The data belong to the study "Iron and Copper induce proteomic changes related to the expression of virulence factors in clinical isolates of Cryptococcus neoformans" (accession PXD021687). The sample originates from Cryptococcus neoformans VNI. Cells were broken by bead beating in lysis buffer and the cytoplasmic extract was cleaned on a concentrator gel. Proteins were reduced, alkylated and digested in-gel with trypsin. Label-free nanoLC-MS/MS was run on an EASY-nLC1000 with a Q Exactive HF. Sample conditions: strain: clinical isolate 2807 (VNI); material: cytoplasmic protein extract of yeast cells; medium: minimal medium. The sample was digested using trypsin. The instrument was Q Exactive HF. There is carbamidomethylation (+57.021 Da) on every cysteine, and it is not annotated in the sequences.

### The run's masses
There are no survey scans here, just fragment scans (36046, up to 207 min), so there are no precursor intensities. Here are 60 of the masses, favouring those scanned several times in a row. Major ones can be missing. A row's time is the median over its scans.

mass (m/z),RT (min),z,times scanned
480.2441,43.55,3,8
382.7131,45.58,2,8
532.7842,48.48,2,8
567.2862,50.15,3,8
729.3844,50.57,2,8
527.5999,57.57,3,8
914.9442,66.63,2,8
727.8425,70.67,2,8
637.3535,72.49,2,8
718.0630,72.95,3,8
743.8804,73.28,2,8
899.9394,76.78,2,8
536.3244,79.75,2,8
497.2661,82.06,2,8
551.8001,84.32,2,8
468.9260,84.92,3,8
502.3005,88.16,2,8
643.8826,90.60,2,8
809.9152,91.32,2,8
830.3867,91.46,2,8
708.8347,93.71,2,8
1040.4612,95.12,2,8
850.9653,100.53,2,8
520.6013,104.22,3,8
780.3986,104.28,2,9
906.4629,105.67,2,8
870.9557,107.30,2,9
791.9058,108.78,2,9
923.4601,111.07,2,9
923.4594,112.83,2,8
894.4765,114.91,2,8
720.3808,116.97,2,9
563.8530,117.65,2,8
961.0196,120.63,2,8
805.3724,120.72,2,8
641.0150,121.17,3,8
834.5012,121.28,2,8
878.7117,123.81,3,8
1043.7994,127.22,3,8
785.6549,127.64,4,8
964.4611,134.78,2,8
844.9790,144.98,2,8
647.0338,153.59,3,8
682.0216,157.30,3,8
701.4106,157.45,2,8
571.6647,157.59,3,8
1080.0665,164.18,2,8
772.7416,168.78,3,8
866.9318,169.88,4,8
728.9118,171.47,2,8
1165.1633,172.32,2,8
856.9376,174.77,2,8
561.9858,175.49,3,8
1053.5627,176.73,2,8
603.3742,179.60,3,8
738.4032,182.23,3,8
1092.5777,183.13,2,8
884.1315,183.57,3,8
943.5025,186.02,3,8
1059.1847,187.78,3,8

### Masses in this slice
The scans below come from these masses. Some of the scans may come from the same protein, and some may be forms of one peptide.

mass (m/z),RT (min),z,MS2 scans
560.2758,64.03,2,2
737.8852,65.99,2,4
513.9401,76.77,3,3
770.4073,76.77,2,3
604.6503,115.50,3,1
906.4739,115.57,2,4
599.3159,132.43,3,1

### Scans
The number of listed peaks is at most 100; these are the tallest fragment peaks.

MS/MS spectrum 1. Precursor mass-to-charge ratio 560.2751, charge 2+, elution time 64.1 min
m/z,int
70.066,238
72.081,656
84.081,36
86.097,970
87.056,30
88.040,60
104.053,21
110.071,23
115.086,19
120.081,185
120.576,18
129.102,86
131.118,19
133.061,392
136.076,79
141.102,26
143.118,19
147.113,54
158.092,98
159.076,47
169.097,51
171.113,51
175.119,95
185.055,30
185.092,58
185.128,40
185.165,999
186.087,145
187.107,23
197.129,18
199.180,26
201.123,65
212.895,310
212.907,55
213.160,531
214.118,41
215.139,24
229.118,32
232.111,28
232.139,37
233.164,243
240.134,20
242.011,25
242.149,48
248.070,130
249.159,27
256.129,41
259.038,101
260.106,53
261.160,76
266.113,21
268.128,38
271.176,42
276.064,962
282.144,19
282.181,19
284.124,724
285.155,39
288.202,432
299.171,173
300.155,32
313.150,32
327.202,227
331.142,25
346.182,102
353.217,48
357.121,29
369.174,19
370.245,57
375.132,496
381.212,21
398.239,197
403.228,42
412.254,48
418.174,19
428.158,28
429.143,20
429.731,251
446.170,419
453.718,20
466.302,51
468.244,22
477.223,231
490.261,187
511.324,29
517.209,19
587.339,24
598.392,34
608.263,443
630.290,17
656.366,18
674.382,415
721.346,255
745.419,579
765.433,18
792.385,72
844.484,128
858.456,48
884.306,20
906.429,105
Peak labels: 175.119 [y1] | 288.202 [y2] | 403.228 [y3] | 490.261 [y4] | 674.382 [y6] | 745.419 [y7] | 844.484 [y8] | 276.064 [b2] | 375.132 [b3] | 446.170 [b4] | 630.290 [b6] | 158.092 [y1-NH3] | 271.176 [y2-NH3] | 656.366 [y6-H2O] | 357.121 [b3-H2O] | 428.158 [b4-H2O] | 88.040 [a1] | 248.070 [a2] | 418.174 [a4] | 143.118 [int. VA-CO] | 159.076 [int. AS] | 171.113 [int. VA] | 185.128 [int. AI] | 201.123 [int. DL-CO] | 229.118 [int. DL] | 232.111 [int. CV-CO] | 260.106 [int. CV] | 331.142 [int. CVA] | 72.081 [immonium V] | 86.097 [immonium L/I]
Peptide call: DCVAIASDLR
How sure: 0.99
Source protein: Proteasome subunit beta (CNAG_00385, J9VEP5)
Probably mixed in: LVNALMMNGR, 2+, precursor 559.79. Ions: 213.160 [b2] | 232.139 [y2] | 327.202 [b3] | 346.182 [y3] | 398.239 [b4] | 477.223 [y4] | 511.324 [b5] | 608.263 [y5] | 721.346 [y6] | 792.385 [y7] | 906.429 [y8]

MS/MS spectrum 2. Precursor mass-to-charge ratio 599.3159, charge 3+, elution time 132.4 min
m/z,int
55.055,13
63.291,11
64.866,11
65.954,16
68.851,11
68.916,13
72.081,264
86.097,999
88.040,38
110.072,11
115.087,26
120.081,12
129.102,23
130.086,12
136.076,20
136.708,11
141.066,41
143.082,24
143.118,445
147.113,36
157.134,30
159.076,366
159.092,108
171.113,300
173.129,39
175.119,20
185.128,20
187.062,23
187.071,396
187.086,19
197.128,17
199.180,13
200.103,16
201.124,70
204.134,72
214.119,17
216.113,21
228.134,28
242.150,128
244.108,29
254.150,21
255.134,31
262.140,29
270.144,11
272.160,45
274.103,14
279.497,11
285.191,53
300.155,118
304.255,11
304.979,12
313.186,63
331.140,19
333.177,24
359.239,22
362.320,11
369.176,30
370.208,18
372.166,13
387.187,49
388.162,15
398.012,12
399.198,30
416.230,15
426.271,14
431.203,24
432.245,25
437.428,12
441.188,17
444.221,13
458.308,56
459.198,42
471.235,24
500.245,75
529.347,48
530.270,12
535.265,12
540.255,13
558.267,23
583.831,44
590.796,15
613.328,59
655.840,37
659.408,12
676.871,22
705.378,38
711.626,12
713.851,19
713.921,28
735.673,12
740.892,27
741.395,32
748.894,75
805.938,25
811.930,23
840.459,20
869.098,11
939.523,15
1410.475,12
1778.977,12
Peak labels: 147.113 [y1] | 262.140 [y2] | 399.198 [y3] | 200.103 [y3++] | 500.245 [y4] | 613.328 [y5] | 840.459 [y7] | 939.523 [y8] | 583.831 [y11++] | 676.871 [y12++] | 705.378 [y13++] | 748.894 [y14++] | 187.071 [b2] | 300.155 [b3] | 387.187 [b4] | 129.102 [y1-H2O] | 130.086 [y1-NH3] | 369.176 [b4-H2O] | 88.040 [a1] | 159.076 [a2] | 272.160 [a3] | 157.134 [int. AL-CO] | 173.129 [int. LS-CO] | 185.128 [int. AL] | 201.124 [int. LS] | 214.119 [int. VN] | 216.113 [int. GW-CO] | 228.134 [int. NI] | 244.108 [int. GW] | 331.140 [int. SGW] | 372.166 [int. GWGA] | 388.162 [int. SGWG] | 426.271 [int. VVNI] | 444.221 [int. LSGW] | 72.081 [immonium V] | 86.097 [immonium L/I] | 110.072 [immonium H] | 159.092 [immonium W]
Peptide call: DALSGWGAVVNIITHDK
How sure: 0.99
Source protein: Proteasome subunit beta (CNAG_00385, J9VEP5)
Probably mixed in: AVAAGILQDVHDAVVEGK, 3+, precursor 597.99. Ions: 171.113 [b2] | 204.134 [y2] | 242.150 [b3] | 313.186 [b4] | 333.177 [y3] | 370.208 [b5] | 432.245 [y4]

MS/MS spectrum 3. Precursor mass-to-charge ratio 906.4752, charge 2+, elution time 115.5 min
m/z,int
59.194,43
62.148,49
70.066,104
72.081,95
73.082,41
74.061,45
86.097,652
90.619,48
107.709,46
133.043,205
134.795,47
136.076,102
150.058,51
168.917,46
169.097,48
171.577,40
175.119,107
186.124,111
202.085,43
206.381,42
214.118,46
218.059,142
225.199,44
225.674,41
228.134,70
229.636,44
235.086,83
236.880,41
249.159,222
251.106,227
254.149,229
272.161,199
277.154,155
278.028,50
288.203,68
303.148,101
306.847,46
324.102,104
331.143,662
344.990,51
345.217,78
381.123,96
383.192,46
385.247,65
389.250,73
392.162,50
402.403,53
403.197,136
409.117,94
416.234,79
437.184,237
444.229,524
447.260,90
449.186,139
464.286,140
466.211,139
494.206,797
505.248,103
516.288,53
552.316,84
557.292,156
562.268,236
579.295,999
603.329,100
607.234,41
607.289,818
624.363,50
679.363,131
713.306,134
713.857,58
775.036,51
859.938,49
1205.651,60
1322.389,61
Peak labels: 175.119 [y1] | 288.203 [y2] | 389.250 [y3] | 552.316 [y4] | 1205.651 [y11] | 603.329 [y11++] | 277.154 [b2] | 437.184 [b3] | 494.206 [b4] | 607.289 [b5] | 249.159 [a2] | 466.211 [a4] | 579.295 [a5] | 331.143 [int. CGL] | 381.123 [int. YCG] | 70.066 [immonium P] | 72.081 [immonium V] | 74.061 [immonium T] | 86.097 [immonium L/I] | 133.043 [immonium C(cam)] | 136.076 [immonium Y]
Peptide call: LYCGLPGLATDVYTLR
How sure: 0.99
Source protein: Proteasome subunit beta (CNAG_00385, J9VEP5)

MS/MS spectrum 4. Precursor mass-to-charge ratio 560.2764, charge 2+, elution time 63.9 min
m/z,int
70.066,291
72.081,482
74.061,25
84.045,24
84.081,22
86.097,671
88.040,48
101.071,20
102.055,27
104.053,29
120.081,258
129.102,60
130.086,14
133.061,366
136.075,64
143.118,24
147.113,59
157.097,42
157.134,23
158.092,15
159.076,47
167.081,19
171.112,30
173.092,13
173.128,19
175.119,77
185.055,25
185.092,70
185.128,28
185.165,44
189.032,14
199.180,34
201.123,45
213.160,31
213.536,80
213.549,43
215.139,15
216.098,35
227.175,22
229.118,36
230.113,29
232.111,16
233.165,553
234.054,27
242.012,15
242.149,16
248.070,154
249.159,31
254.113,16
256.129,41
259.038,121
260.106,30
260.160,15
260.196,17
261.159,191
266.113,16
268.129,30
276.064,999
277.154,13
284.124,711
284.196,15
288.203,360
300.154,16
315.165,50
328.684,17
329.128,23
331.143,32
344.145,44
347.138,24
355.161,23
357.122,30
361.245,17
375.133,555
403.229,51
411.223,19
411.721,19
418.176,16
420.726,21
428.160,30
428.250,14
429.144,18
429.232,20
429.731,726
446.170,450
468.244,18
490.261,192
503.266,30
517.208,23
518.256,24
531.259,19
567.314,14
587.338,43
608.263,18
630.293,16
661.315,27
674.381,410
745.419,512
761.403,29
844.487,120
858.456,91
The same precursor as scan 1 and at about the same time. The peaks in common include scan 1's b6, y1, y2, y3, y4, y6, y7 and y8.
Peak labels: 175.119 [y1] | 288.203 [y2] | 403.229 [y3] | 490.261 [y4] | 674.381 [y6] | 745.419 [y7] | 844.487 [y8] | 276.064 [b2] | 375.133 [b3] | 446.170 [b4] | 630.293 [b6] | 158.092 [y1-NH3] | 357.122 [b3-H2O] | 428.160 [b4-H2O] | 88.040 [a1] | 248.070 [a2] | 347.138 [a3] | 418.176 [a4] | 143.118 [int. VA-CO] | 157.134 [int. AI-CO] | 159.076 [int. AS] | 171.112 [int. VA] | 185.128 [int. AI] | 201.123 [int. DL-CO] | 229.118 [int. DL] | 232.111 [int. CV-CO] | 260.106 [int. CV] | 284.196 [int. VAI] | 331.143 [int. CVA] | 72.081 [immonium V] | 86.097 [immonium L/I]
Peptide call: DCVAIASDLR
How sure: 0.99
Source protein: Proteasome subunit beta (CNAG_00385, J9VEP5)

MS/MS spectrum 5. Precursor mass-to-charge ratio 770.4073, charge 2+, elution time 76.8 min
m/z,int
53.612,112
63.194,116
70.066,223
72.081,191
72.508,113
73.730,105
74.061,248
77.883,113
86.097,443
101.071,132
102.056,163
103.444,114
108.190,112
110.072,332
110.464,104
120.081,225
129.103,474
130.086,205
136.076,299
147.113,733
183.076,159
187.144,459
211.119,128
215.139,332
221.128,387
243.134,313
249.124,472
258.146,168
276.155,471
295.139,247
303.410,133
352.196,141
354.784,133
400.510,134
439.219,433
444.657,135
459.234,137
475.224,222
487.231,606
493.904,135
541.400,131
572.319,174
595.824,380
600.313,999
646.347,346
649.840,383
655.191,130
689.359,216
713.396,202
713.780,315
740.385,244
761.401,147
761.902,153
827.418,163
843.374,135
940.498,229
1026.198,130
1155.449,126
Peak labels: 147.113 [y1] | 276.155 [y2] | 439.219 [y3] | 740.385 [y6] | 827.418 [y7] | 940.498 [y8] | 595.824 [y10++] | 646.347 [y11++] | 249.124 [b2] | 487.231 [b4] | 600.313 [b5] | 713.396 [b6] | 129.103 [y1-H2O] | 130.086 [y1-NH3] | 258.146 [y2-H2O] | 74.061 [a1] | 221.128 [a2] | 459.234 [a4] | 572.319 [a5] | 761.401 [parent-H2O++] | 761.902 [parent-NH3++] | 187.144 [int. TL-CO] | 215.139 [int. TL] | 352.196 [int. THL] | 86.097 [immonium L/I] | 102.056 [immonium E] | 110.072 [immonium H] | 120.081 [immonium F] | 136.076 [immonium Y]
Peptide call: TFTHLLSSTLYEK
How sure: 0.99
Source protein: Proteasome subunit beta (CNAG_00385, J9VEP5)

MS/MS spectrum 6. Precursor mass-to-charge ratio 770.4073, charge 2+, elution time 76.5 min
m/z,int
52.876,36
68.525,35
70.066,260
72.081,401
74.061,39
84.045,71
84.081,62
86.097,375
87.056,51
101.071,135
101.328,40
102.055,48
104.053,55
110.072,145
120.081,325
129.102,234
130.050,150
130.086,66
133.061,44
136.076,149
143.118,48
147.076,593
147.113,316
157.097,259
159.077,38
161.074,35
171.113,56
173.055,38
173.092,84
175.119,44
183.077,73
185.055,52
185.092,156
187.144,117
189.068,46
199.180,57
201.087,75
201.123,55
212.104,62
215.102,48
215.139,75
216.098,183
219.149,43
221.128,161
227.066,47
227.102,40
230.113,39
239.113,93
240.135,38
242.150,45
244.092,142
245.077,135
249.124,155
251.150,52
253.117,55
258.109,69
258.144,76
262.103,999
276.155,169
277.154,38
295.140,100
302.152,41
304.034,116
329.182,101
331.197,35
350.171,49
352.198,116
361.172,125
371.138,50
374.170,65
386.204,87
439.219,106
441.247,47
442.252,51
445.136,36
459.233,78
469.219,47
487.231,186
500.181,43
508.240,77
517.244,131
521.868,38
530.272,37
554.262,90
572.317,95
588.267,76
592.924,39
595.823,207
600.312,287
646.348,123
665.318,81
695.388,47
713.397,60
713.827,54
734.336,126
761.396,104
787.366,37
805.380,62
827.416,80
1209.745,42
Same precursor as scan 5 and at about the same time. Recurring here: scan 5's b5, b6, y1, y2, y3, y7, y10++ and y11++.
Peak labels: 147.113 [y1] | 276.155 [y2] | 439.219 [y3] | 827.416 [y7] | 595.823 [y10++] | 646.348 [y11++] | 249.124 [b2] | 350.171 [b3] | 487.231 [b4] | 600.312 [b5] | 713.397 [b6] | 129.102 [y1-H2O] | 130.086 [y1-NH3] | 258.144 [y2-H2O] | 469.219 [b4-H2O] | 695.388 [b6-H2O] | 74.061 [a1] | 221.128 [a2] | 459.233 [a4] | 572.317 [a5] | 761.396 [parent-H2O++] | 352.198 [int. THL] | 84.045 [immonium E-H2O] | 84.081 [immonium K-NH3] | 86.097 [immonium L/I] | 102.055 [immonium E] | 110.072 [immonium H] | 120.081 [immonium F] | 136.076 [immonium Y]
Peptide call: TFTHLLSSTLYEK
How sure: 0.99
Source protein: Proteasome subunit beta (CNAG_00385, J9VEP5)

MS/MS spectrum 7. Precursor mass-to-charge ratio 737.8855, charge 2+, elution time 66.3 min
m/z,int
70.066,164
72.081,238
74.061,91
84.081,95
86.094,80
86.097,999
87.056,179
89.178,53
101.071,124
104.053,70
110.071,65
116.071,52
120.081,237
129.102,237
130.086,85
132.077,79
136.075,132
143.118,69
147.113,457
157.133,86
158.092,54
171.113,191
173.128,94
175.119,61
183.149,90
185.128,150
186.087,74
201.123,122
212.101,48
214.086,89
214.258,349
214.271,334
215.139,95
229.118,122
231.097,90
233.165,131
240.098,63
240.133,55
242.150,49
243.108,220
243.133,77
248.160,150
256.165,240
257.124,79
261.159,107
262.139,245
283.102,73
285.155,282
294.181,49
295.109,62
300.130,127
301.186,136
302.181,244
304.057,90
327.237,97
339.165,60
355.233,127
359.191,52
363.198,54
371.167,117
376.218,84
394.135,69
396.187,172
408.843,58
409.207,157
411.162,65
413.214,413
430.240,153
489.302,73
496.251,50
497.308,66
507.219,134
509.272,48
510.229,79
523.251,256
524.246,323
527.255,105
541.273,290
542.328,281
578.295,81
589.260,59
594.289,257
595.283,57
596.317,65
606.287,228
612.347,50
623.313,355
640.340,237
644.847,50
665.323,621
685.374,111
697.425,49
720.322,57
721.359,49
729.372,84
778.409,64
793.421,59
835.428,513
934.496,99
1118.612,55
Peak labels: 147.113 [y1] | 262.139 [y2] | 409.207 [y3] | 523.251 [y4] | 594.289 [y5] | 665.323 [y6] | 778.409 [y7] | 835.428 [y8] | 934.496 [y9] | 171.113 [b2] | 285.155 [b3] | 413.214 [b4] | 541.273 [b5] | 640.340 [b6] | 129.102 [y1-H2O] | 130.086 [y1-NH3] | 396.187 [b4-NH3] | 524.246 [b5-NH3] | 623.313 [b6-NH3] | 793.421 [b8-NH3] | 143.118 [a2] | 612.347 [a6] | 729.372 [parent-NH3++] | 157.133 [int. IA-CO] | 158.092 [int. AN-CO] | 185.128 [int. IA] | 186.087 [int. AN] | 242.150 [int. GIA] | 243.108 [int. NQ] | 256.165 [int. IAA] | 257.124 [int. QQ] | 300.130 [int. GNQ] | 371.167 [int. NQQ] | 72.081 [immonium V] | 84.081 [immonium K-NH3] | 86.097 [immonium L/I] | 87.056 [immonium N] | 101.071 [immonium Q] | 120.081 [immonium F]
Peptide call: LGNQQVGIAANFDK
How sure: 0.99
Source protein: Proteasome subunit beta (CNAG_00385, J9VEP5)

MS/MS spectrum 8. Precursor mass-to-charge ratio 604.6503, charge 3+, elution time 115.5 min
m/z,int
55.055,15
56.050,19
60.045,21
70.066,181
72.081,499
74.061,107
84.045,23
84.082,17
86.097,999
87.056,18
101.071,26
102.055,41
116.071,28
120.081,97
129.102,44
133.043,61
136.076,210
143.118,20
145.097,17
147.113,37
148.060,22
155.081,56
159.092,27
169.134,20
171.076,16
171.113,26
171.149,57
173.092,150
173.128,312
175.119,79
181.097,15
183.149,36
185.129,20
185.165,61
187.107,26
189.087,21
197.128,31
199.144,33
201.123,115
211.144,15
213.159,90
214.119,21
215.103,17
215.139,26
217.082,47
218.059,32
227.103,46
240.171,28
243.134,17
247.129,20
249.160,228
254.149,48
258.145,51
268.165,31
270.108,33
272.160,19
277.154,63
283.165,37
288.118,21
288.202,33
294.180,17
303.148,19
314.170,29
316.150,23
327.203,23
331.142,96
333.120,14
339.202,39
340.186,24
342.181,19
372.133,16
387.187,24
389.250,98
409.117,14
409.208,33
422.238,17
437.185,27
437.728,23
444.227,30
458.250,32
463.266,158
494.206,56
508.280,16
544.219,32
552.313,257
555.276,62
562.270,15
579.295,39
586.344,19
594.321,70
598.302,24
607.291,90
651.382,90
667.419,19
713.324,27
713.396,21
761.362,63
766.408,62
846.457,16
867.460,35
The same neutral mass as scan 3, at another charge and at about the same time. Shared peaks include scan 3's b2, b3, b4, b5, y1, y2, y3 and y4.
Peak labels: 175.119 [y1] | 288.202 [y2] | 389.250 [y3] | 552.313 [y4] | 651.382 [y5] | 766.408 [y6] | 867.460 [y7] | 277.154 [b2] | 437.185 [b3] | 494.206 [b4] | 607.291 [b5] | 761.362 [b7] | 594.321 [y11-H2O++] | 249.160 [a2] | 579.295 [a5] | 143.118 [int. GL-CO] | 145.097 [int. AT-CO] | 155.081 [int. PG] | 171.113 [int. GL] | 173.092 [int. AT] | 183.149 [int. LP-CO] | 185.129 [int. LA] | 187.107 [int. DV-CO] | 189.087 [int. TD-CO] | 197.128 [int. TL-H2O] | 211.144 [int. LP] | 215.103 [int. DV] | 215.139 [int. TL] | 217.082 [int. TD] | 218.059 [int. CG] | 268.165 [int. GLP] | 270.108 [int. ATD-H2O] | 288.118 [int. ATD] | 316.150 [int. TDV] | 331.142 [int. CGL] | 339.202 [int. PGLA] | 387.187 [int. ATDV] | 555.276 [int. PGLATD] | 70.066 [immonium P] | 72.081 [immonium V] | 74.061 [immonium T] | 86.097 [immonium L/I] | 133.043 [immonium C(cam)] | 136.076 [immonium Y]
Peptide call: LYCGLPGLATDVYTLR
How sure: 0.99
Source protein: Proteasome subunit beta (CNAG_00385, J9VEP5)

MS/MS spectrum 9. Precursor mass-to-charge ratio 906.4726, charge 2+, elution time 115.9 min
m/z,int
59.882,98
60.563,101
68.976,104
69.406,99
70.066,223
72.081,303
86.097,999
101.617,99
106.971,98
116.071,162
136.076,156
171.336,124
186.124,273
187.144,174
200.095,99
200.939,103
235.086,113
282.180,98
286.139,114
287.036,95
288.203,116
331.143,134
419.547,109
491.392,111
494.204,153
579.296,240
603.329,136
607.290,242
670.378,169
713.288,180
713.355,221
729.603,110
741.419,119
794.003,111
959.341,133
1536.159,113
The same neutral mass as scan 8, in a different charge state and at about the same time. Recurring here: that scan's b4, b5 and y2.
Peak labels: 288.203 [y2] | 603.329 [y11++] | 494.204 [b4] | 607.290 [b5] | 579.296 [a5] | 331.143 [int. CGL] | 70.066 [immonium P] | 72.081 [immonium V] | 86.097 [immonium L/I] | 136.076 [immonium Y]
Peptide call: LYCGLPGLATDVYTLR
How sure: 0.60
Source protein: Proteasome subunit beta (CNAG_00385, J9VEP5), if the peptide is right

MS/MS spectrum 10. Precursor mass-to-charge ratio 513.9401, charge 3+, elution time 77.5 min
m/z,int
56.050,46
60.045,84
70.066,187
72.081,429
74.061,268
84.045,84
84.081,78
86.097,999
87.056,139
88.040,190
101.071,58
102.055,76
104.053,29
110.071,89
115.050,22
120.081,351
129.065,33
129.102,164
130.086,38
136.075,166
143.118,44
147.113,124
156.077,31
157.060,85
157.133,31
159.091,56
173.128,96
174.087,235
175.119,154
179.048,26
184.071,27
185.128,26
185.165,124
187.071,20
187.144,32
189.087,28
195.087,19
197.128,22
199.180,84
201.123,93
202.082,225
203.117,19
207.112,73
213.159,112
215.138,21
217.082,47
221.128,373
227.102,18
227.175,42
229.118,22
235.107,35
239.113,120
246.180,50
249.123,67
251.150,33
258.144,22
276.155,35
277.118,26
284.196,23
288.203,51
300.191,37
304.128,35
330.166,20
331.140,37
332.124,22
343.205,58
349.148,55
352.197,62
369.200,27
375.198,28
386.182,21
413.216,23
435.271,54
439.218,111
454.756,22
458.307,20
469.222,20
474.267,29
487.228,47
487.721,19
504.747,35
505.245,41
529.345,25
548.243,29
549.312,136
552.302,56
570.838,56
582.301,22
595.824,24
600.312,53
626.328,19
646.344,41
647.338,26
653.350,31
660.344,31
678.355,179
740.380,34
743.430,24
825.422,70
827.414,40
The same neutral mass as scan 5, in a different charge state. The peaks in common include scan 5's b5, y1, y2, y3, y6, y7, y10++ and y11++.
Peak labels: 147.113 [y1] | 74.061 [y1++] | 276.155 [y2] | 439.218 [y3] | 552.302 [y4] | 653.350 [y5] | 740.380 [y6] | 827.414 [y7] | 595.824 [y10++] | 646.344 [y11++] | 249.123 [b2] | 487.228 [b4] | 600.312 [b5] | 129.102 [y1-H2O] | 130.086 [y1-NH3] | 258.144 [y2-H2O] | 469.222 [b4-H2O] | 582.301 [b5-H2O] | 221.128 [a2] | 352.197 [int. THL] | 386.182 [int. FTH] | 60.045 [immonium S] | 84.045 [immonium E-H2O] | 84.081 [immonium K-NH3] | 86.097 [immonium L/I] | 102.055 [immonium E] | 110.071 [immonium H] | 120.081 [immonium F] | 136.075 [immonium Y]
Peptide call: TFTHLLSSTLYEK
How sure: 0.99
Source protein: Proteasome subunit beta (CNAG_00385, J9VEP5)
Probably mixed in: NSFENFLR, 2+, precursor 513.75. Ions: 175.119 [y1] | 202.082 [b2] | 288.203 [y2] | 349.148 [b3] | 435.271 [y3] | 549.312 [y4] | 678.355 [y5] | 825.422 [y6]

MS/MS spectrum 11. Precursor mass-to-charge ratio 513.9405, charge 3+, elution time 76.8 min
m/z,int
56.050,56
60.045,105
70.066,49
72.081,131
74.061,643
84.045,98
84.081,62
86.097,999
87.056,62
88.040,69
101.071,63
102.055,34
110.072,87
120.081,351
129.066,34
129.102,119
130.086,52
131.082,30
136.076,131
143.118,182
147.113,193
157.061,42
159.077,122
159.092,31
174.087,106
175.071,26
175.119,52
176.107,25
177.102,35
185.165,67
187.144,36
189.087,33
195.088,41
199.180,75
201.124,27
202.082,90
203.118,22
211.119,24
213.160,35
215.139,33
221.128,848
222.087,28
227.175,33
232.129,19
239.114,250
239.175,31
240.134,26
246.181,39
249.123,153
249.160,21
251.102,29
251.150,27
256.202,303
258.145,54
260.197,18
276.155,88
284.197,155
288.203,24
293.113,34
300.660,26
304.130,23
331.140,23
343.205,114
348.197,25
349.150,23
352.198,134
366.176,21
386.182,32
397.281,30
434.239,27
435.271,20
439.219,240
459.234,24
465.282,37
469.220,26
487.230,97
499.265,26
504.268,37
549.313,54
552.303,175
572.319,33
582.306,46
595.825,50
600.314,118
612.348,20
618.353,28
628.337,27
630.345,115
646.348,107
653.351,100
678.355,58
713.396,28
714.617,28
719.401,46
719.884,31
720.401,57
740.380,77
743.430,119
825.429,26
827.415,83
The same neutral mass as scan 5, in a different charge state and at about the same time. Recurring here: that scan's b6, y1, y2, y3, y6, y7, y10++ and y11++.
Peak labels: 147.113 [y1] | 74.061 [y1++] | 276.155 [y2] | 439.219 [y3] | 552.303 [y4] | 653.351 [y5] | 740.380 [y6] | 827.415 [y7] | 595.825 [y10++] | 646.348 [y11++] | 719.884 [y12++] | 249.123 [b2] | 487.230 [b4] | 600.314 [b5] | 300.660 [b5++] | 713.396 [b6] | 129.102 [y1-H2O] | 130.086 [y1-NH3] | 258.145 [y2-H2O] | 469.220 [b4-H2O] | 582.306 [b5-H2O] | 348.197 [b6-H2O++] | 221.128 [a2] | 459.234 [a4] | 572.319 [a5] | 157.061 [int. SS-H2O] | 175.071 [int. SS] | 187.144 [int. TL-CO] | 189.087 [int. ST] | 199.180 [int. LL-CO] | 201.124 [int. LS] | 211.119 [int. TH-CO] | 215.139 [int. TL] | 227.175 [int. LL] | 239.114 [int. TH] | 251.150 [int. HL] | 293.113 [int. YE] | 352.198 [int. THL] | 386.182 [int. FTH] | 465.282 [int. THLL] | 499.265 [int. FTHL] | 60.045 [immonium S] | 84.045 [immonium E-H2O] | 84.081 [immonium K-NH3] | 86.097 [immonium L/I] | 102.055 [immonium E] | 110.072 [immonium H] | 120.081 [immonium F] | 136.076 [immonium Y]
Peptide call: TFTHLLSSTLYEK
How sure: 0.99
Source protein: Proteasome subunit beta (CNAG_00385, J9VEP5)
Probably mixed in: NSFENFLR, 2+, precursor 513.75. Ions: 175.119 [y1] | 202.082 [b2] | 288.203 [y2] | 349.150 [b3] | 435.271 [y3] | 549.313 [y4] | 678.355 [y5] | 825.429 [y6]

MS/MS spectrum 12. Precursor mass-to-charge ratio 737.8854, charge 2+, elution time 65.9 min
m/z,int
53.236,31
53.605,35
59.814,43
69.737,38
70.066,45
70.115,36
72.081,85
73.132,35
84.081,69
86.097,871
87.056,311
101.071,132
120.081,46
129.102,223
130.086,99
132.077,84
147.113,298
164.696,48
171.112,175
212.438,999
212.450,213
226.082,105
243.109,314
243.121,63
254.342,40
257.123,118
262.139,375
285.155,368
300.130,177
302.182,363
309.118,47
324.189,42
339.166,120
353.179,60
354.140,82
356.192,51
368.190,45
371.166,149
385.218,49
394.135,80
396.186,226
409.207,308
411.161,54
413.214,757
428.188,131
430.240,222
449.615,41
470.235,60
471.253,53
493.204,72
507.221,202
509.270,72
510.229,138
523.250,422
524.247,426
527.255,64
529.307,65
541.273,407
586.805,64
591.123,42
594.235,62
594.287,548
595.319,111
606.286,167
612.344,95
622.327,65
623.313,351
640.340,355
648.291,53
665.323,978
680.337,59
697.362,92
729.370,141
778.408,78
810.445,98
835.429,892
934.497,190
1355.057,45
Same precursor as scan 7 and at about the same time. Recurring here: scan 7's y2, y3, y4, y5, y6, y7, y8 and y9.
Peak labels: 147.113 [y1] | 262.139 [y2] | 409.207 [y3] | 523.250 [y4] | 594.287 [y5] | 665.323 [y6] | 778.408 [y7] | 835.429 [y8] | 934.497 [y9] | 171.112 [b2] | 285.155 [b3] | 413.214 [b4] | 541.273 [b5] | 640.340 [b6] | 697.362 [b7] | 810.445 [b8] | 129.102 [y1-H2O] | 130.086 [y1-NH3] | 648.291 [y6-NH3] | 586.805 [y11-H2O++] | 396.186 [b4-NH3] | 524.247 [b5-NH3] | 622.327 [b6-H2O] | 623.313 [b6-NH3] | 680.337 [b7-NH3] | 385.218 [a4] | 612.344 [a6] | 729.370 [parent-NH3++] | 243.109 [int. NQ] | 257.123 [int. QQ] | 300.130 [int. GNQ] | 356.192 [int. QQV] | 371.166 [int. NQQ] | 428.188 [int. GNQQ] | 470.235 [int. NQQV] | 72.081 [immonium V] | 84.081 [immonium K-NH3] | 86.097 [immonium L/I] | 87.056 [immonium N] | 101.071 [immonium Q] | 120.081 [immonium F]
Peptide call: LGNQQVGIAANFDK
How sure: 0.99
Source protein: Proteasome subunit beta (CNAG_00385, J9VEP5)

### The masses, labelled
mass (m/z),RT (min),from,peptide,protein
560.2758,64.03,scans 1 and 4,DCVAIASDLR,Proteasome subunit beta (J9VEP5)
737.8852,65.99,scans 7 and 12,LGNQQVGIAANFDK,Proteasome subunit beta (J9VEP5)
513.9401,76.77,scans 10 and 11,TFTHLLSSTLYEK,Proteasome subunit beta (J9VEP5)
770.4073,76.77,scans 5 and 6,TFTHLLSSTLYEK,Proteasome subunit beta (J9VEP5)
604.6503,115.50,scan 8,LYCGLPGLATDVYTLR,Proteasome subunit beta (J9VEP5)
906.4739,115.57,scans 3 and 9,LYCGLPGLATDVYTLR,Proteasome subunit beta (J9VEP5)
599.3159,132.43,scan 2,DALSGWGAVVNIITHDK,Proteasome subunit beta (J9VEP5)

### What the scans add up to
- Scans 1, 2, 3, 4, 5, 6, 7, 8, 10, 11 and 12: 5 peptides of Proteasome subunit beta (CNAG_00385, J9VEP5). These scans cover residues 18-41, 49-64, 86-98 and 183-199 of its 210 residues. Scan 9 may belong here too.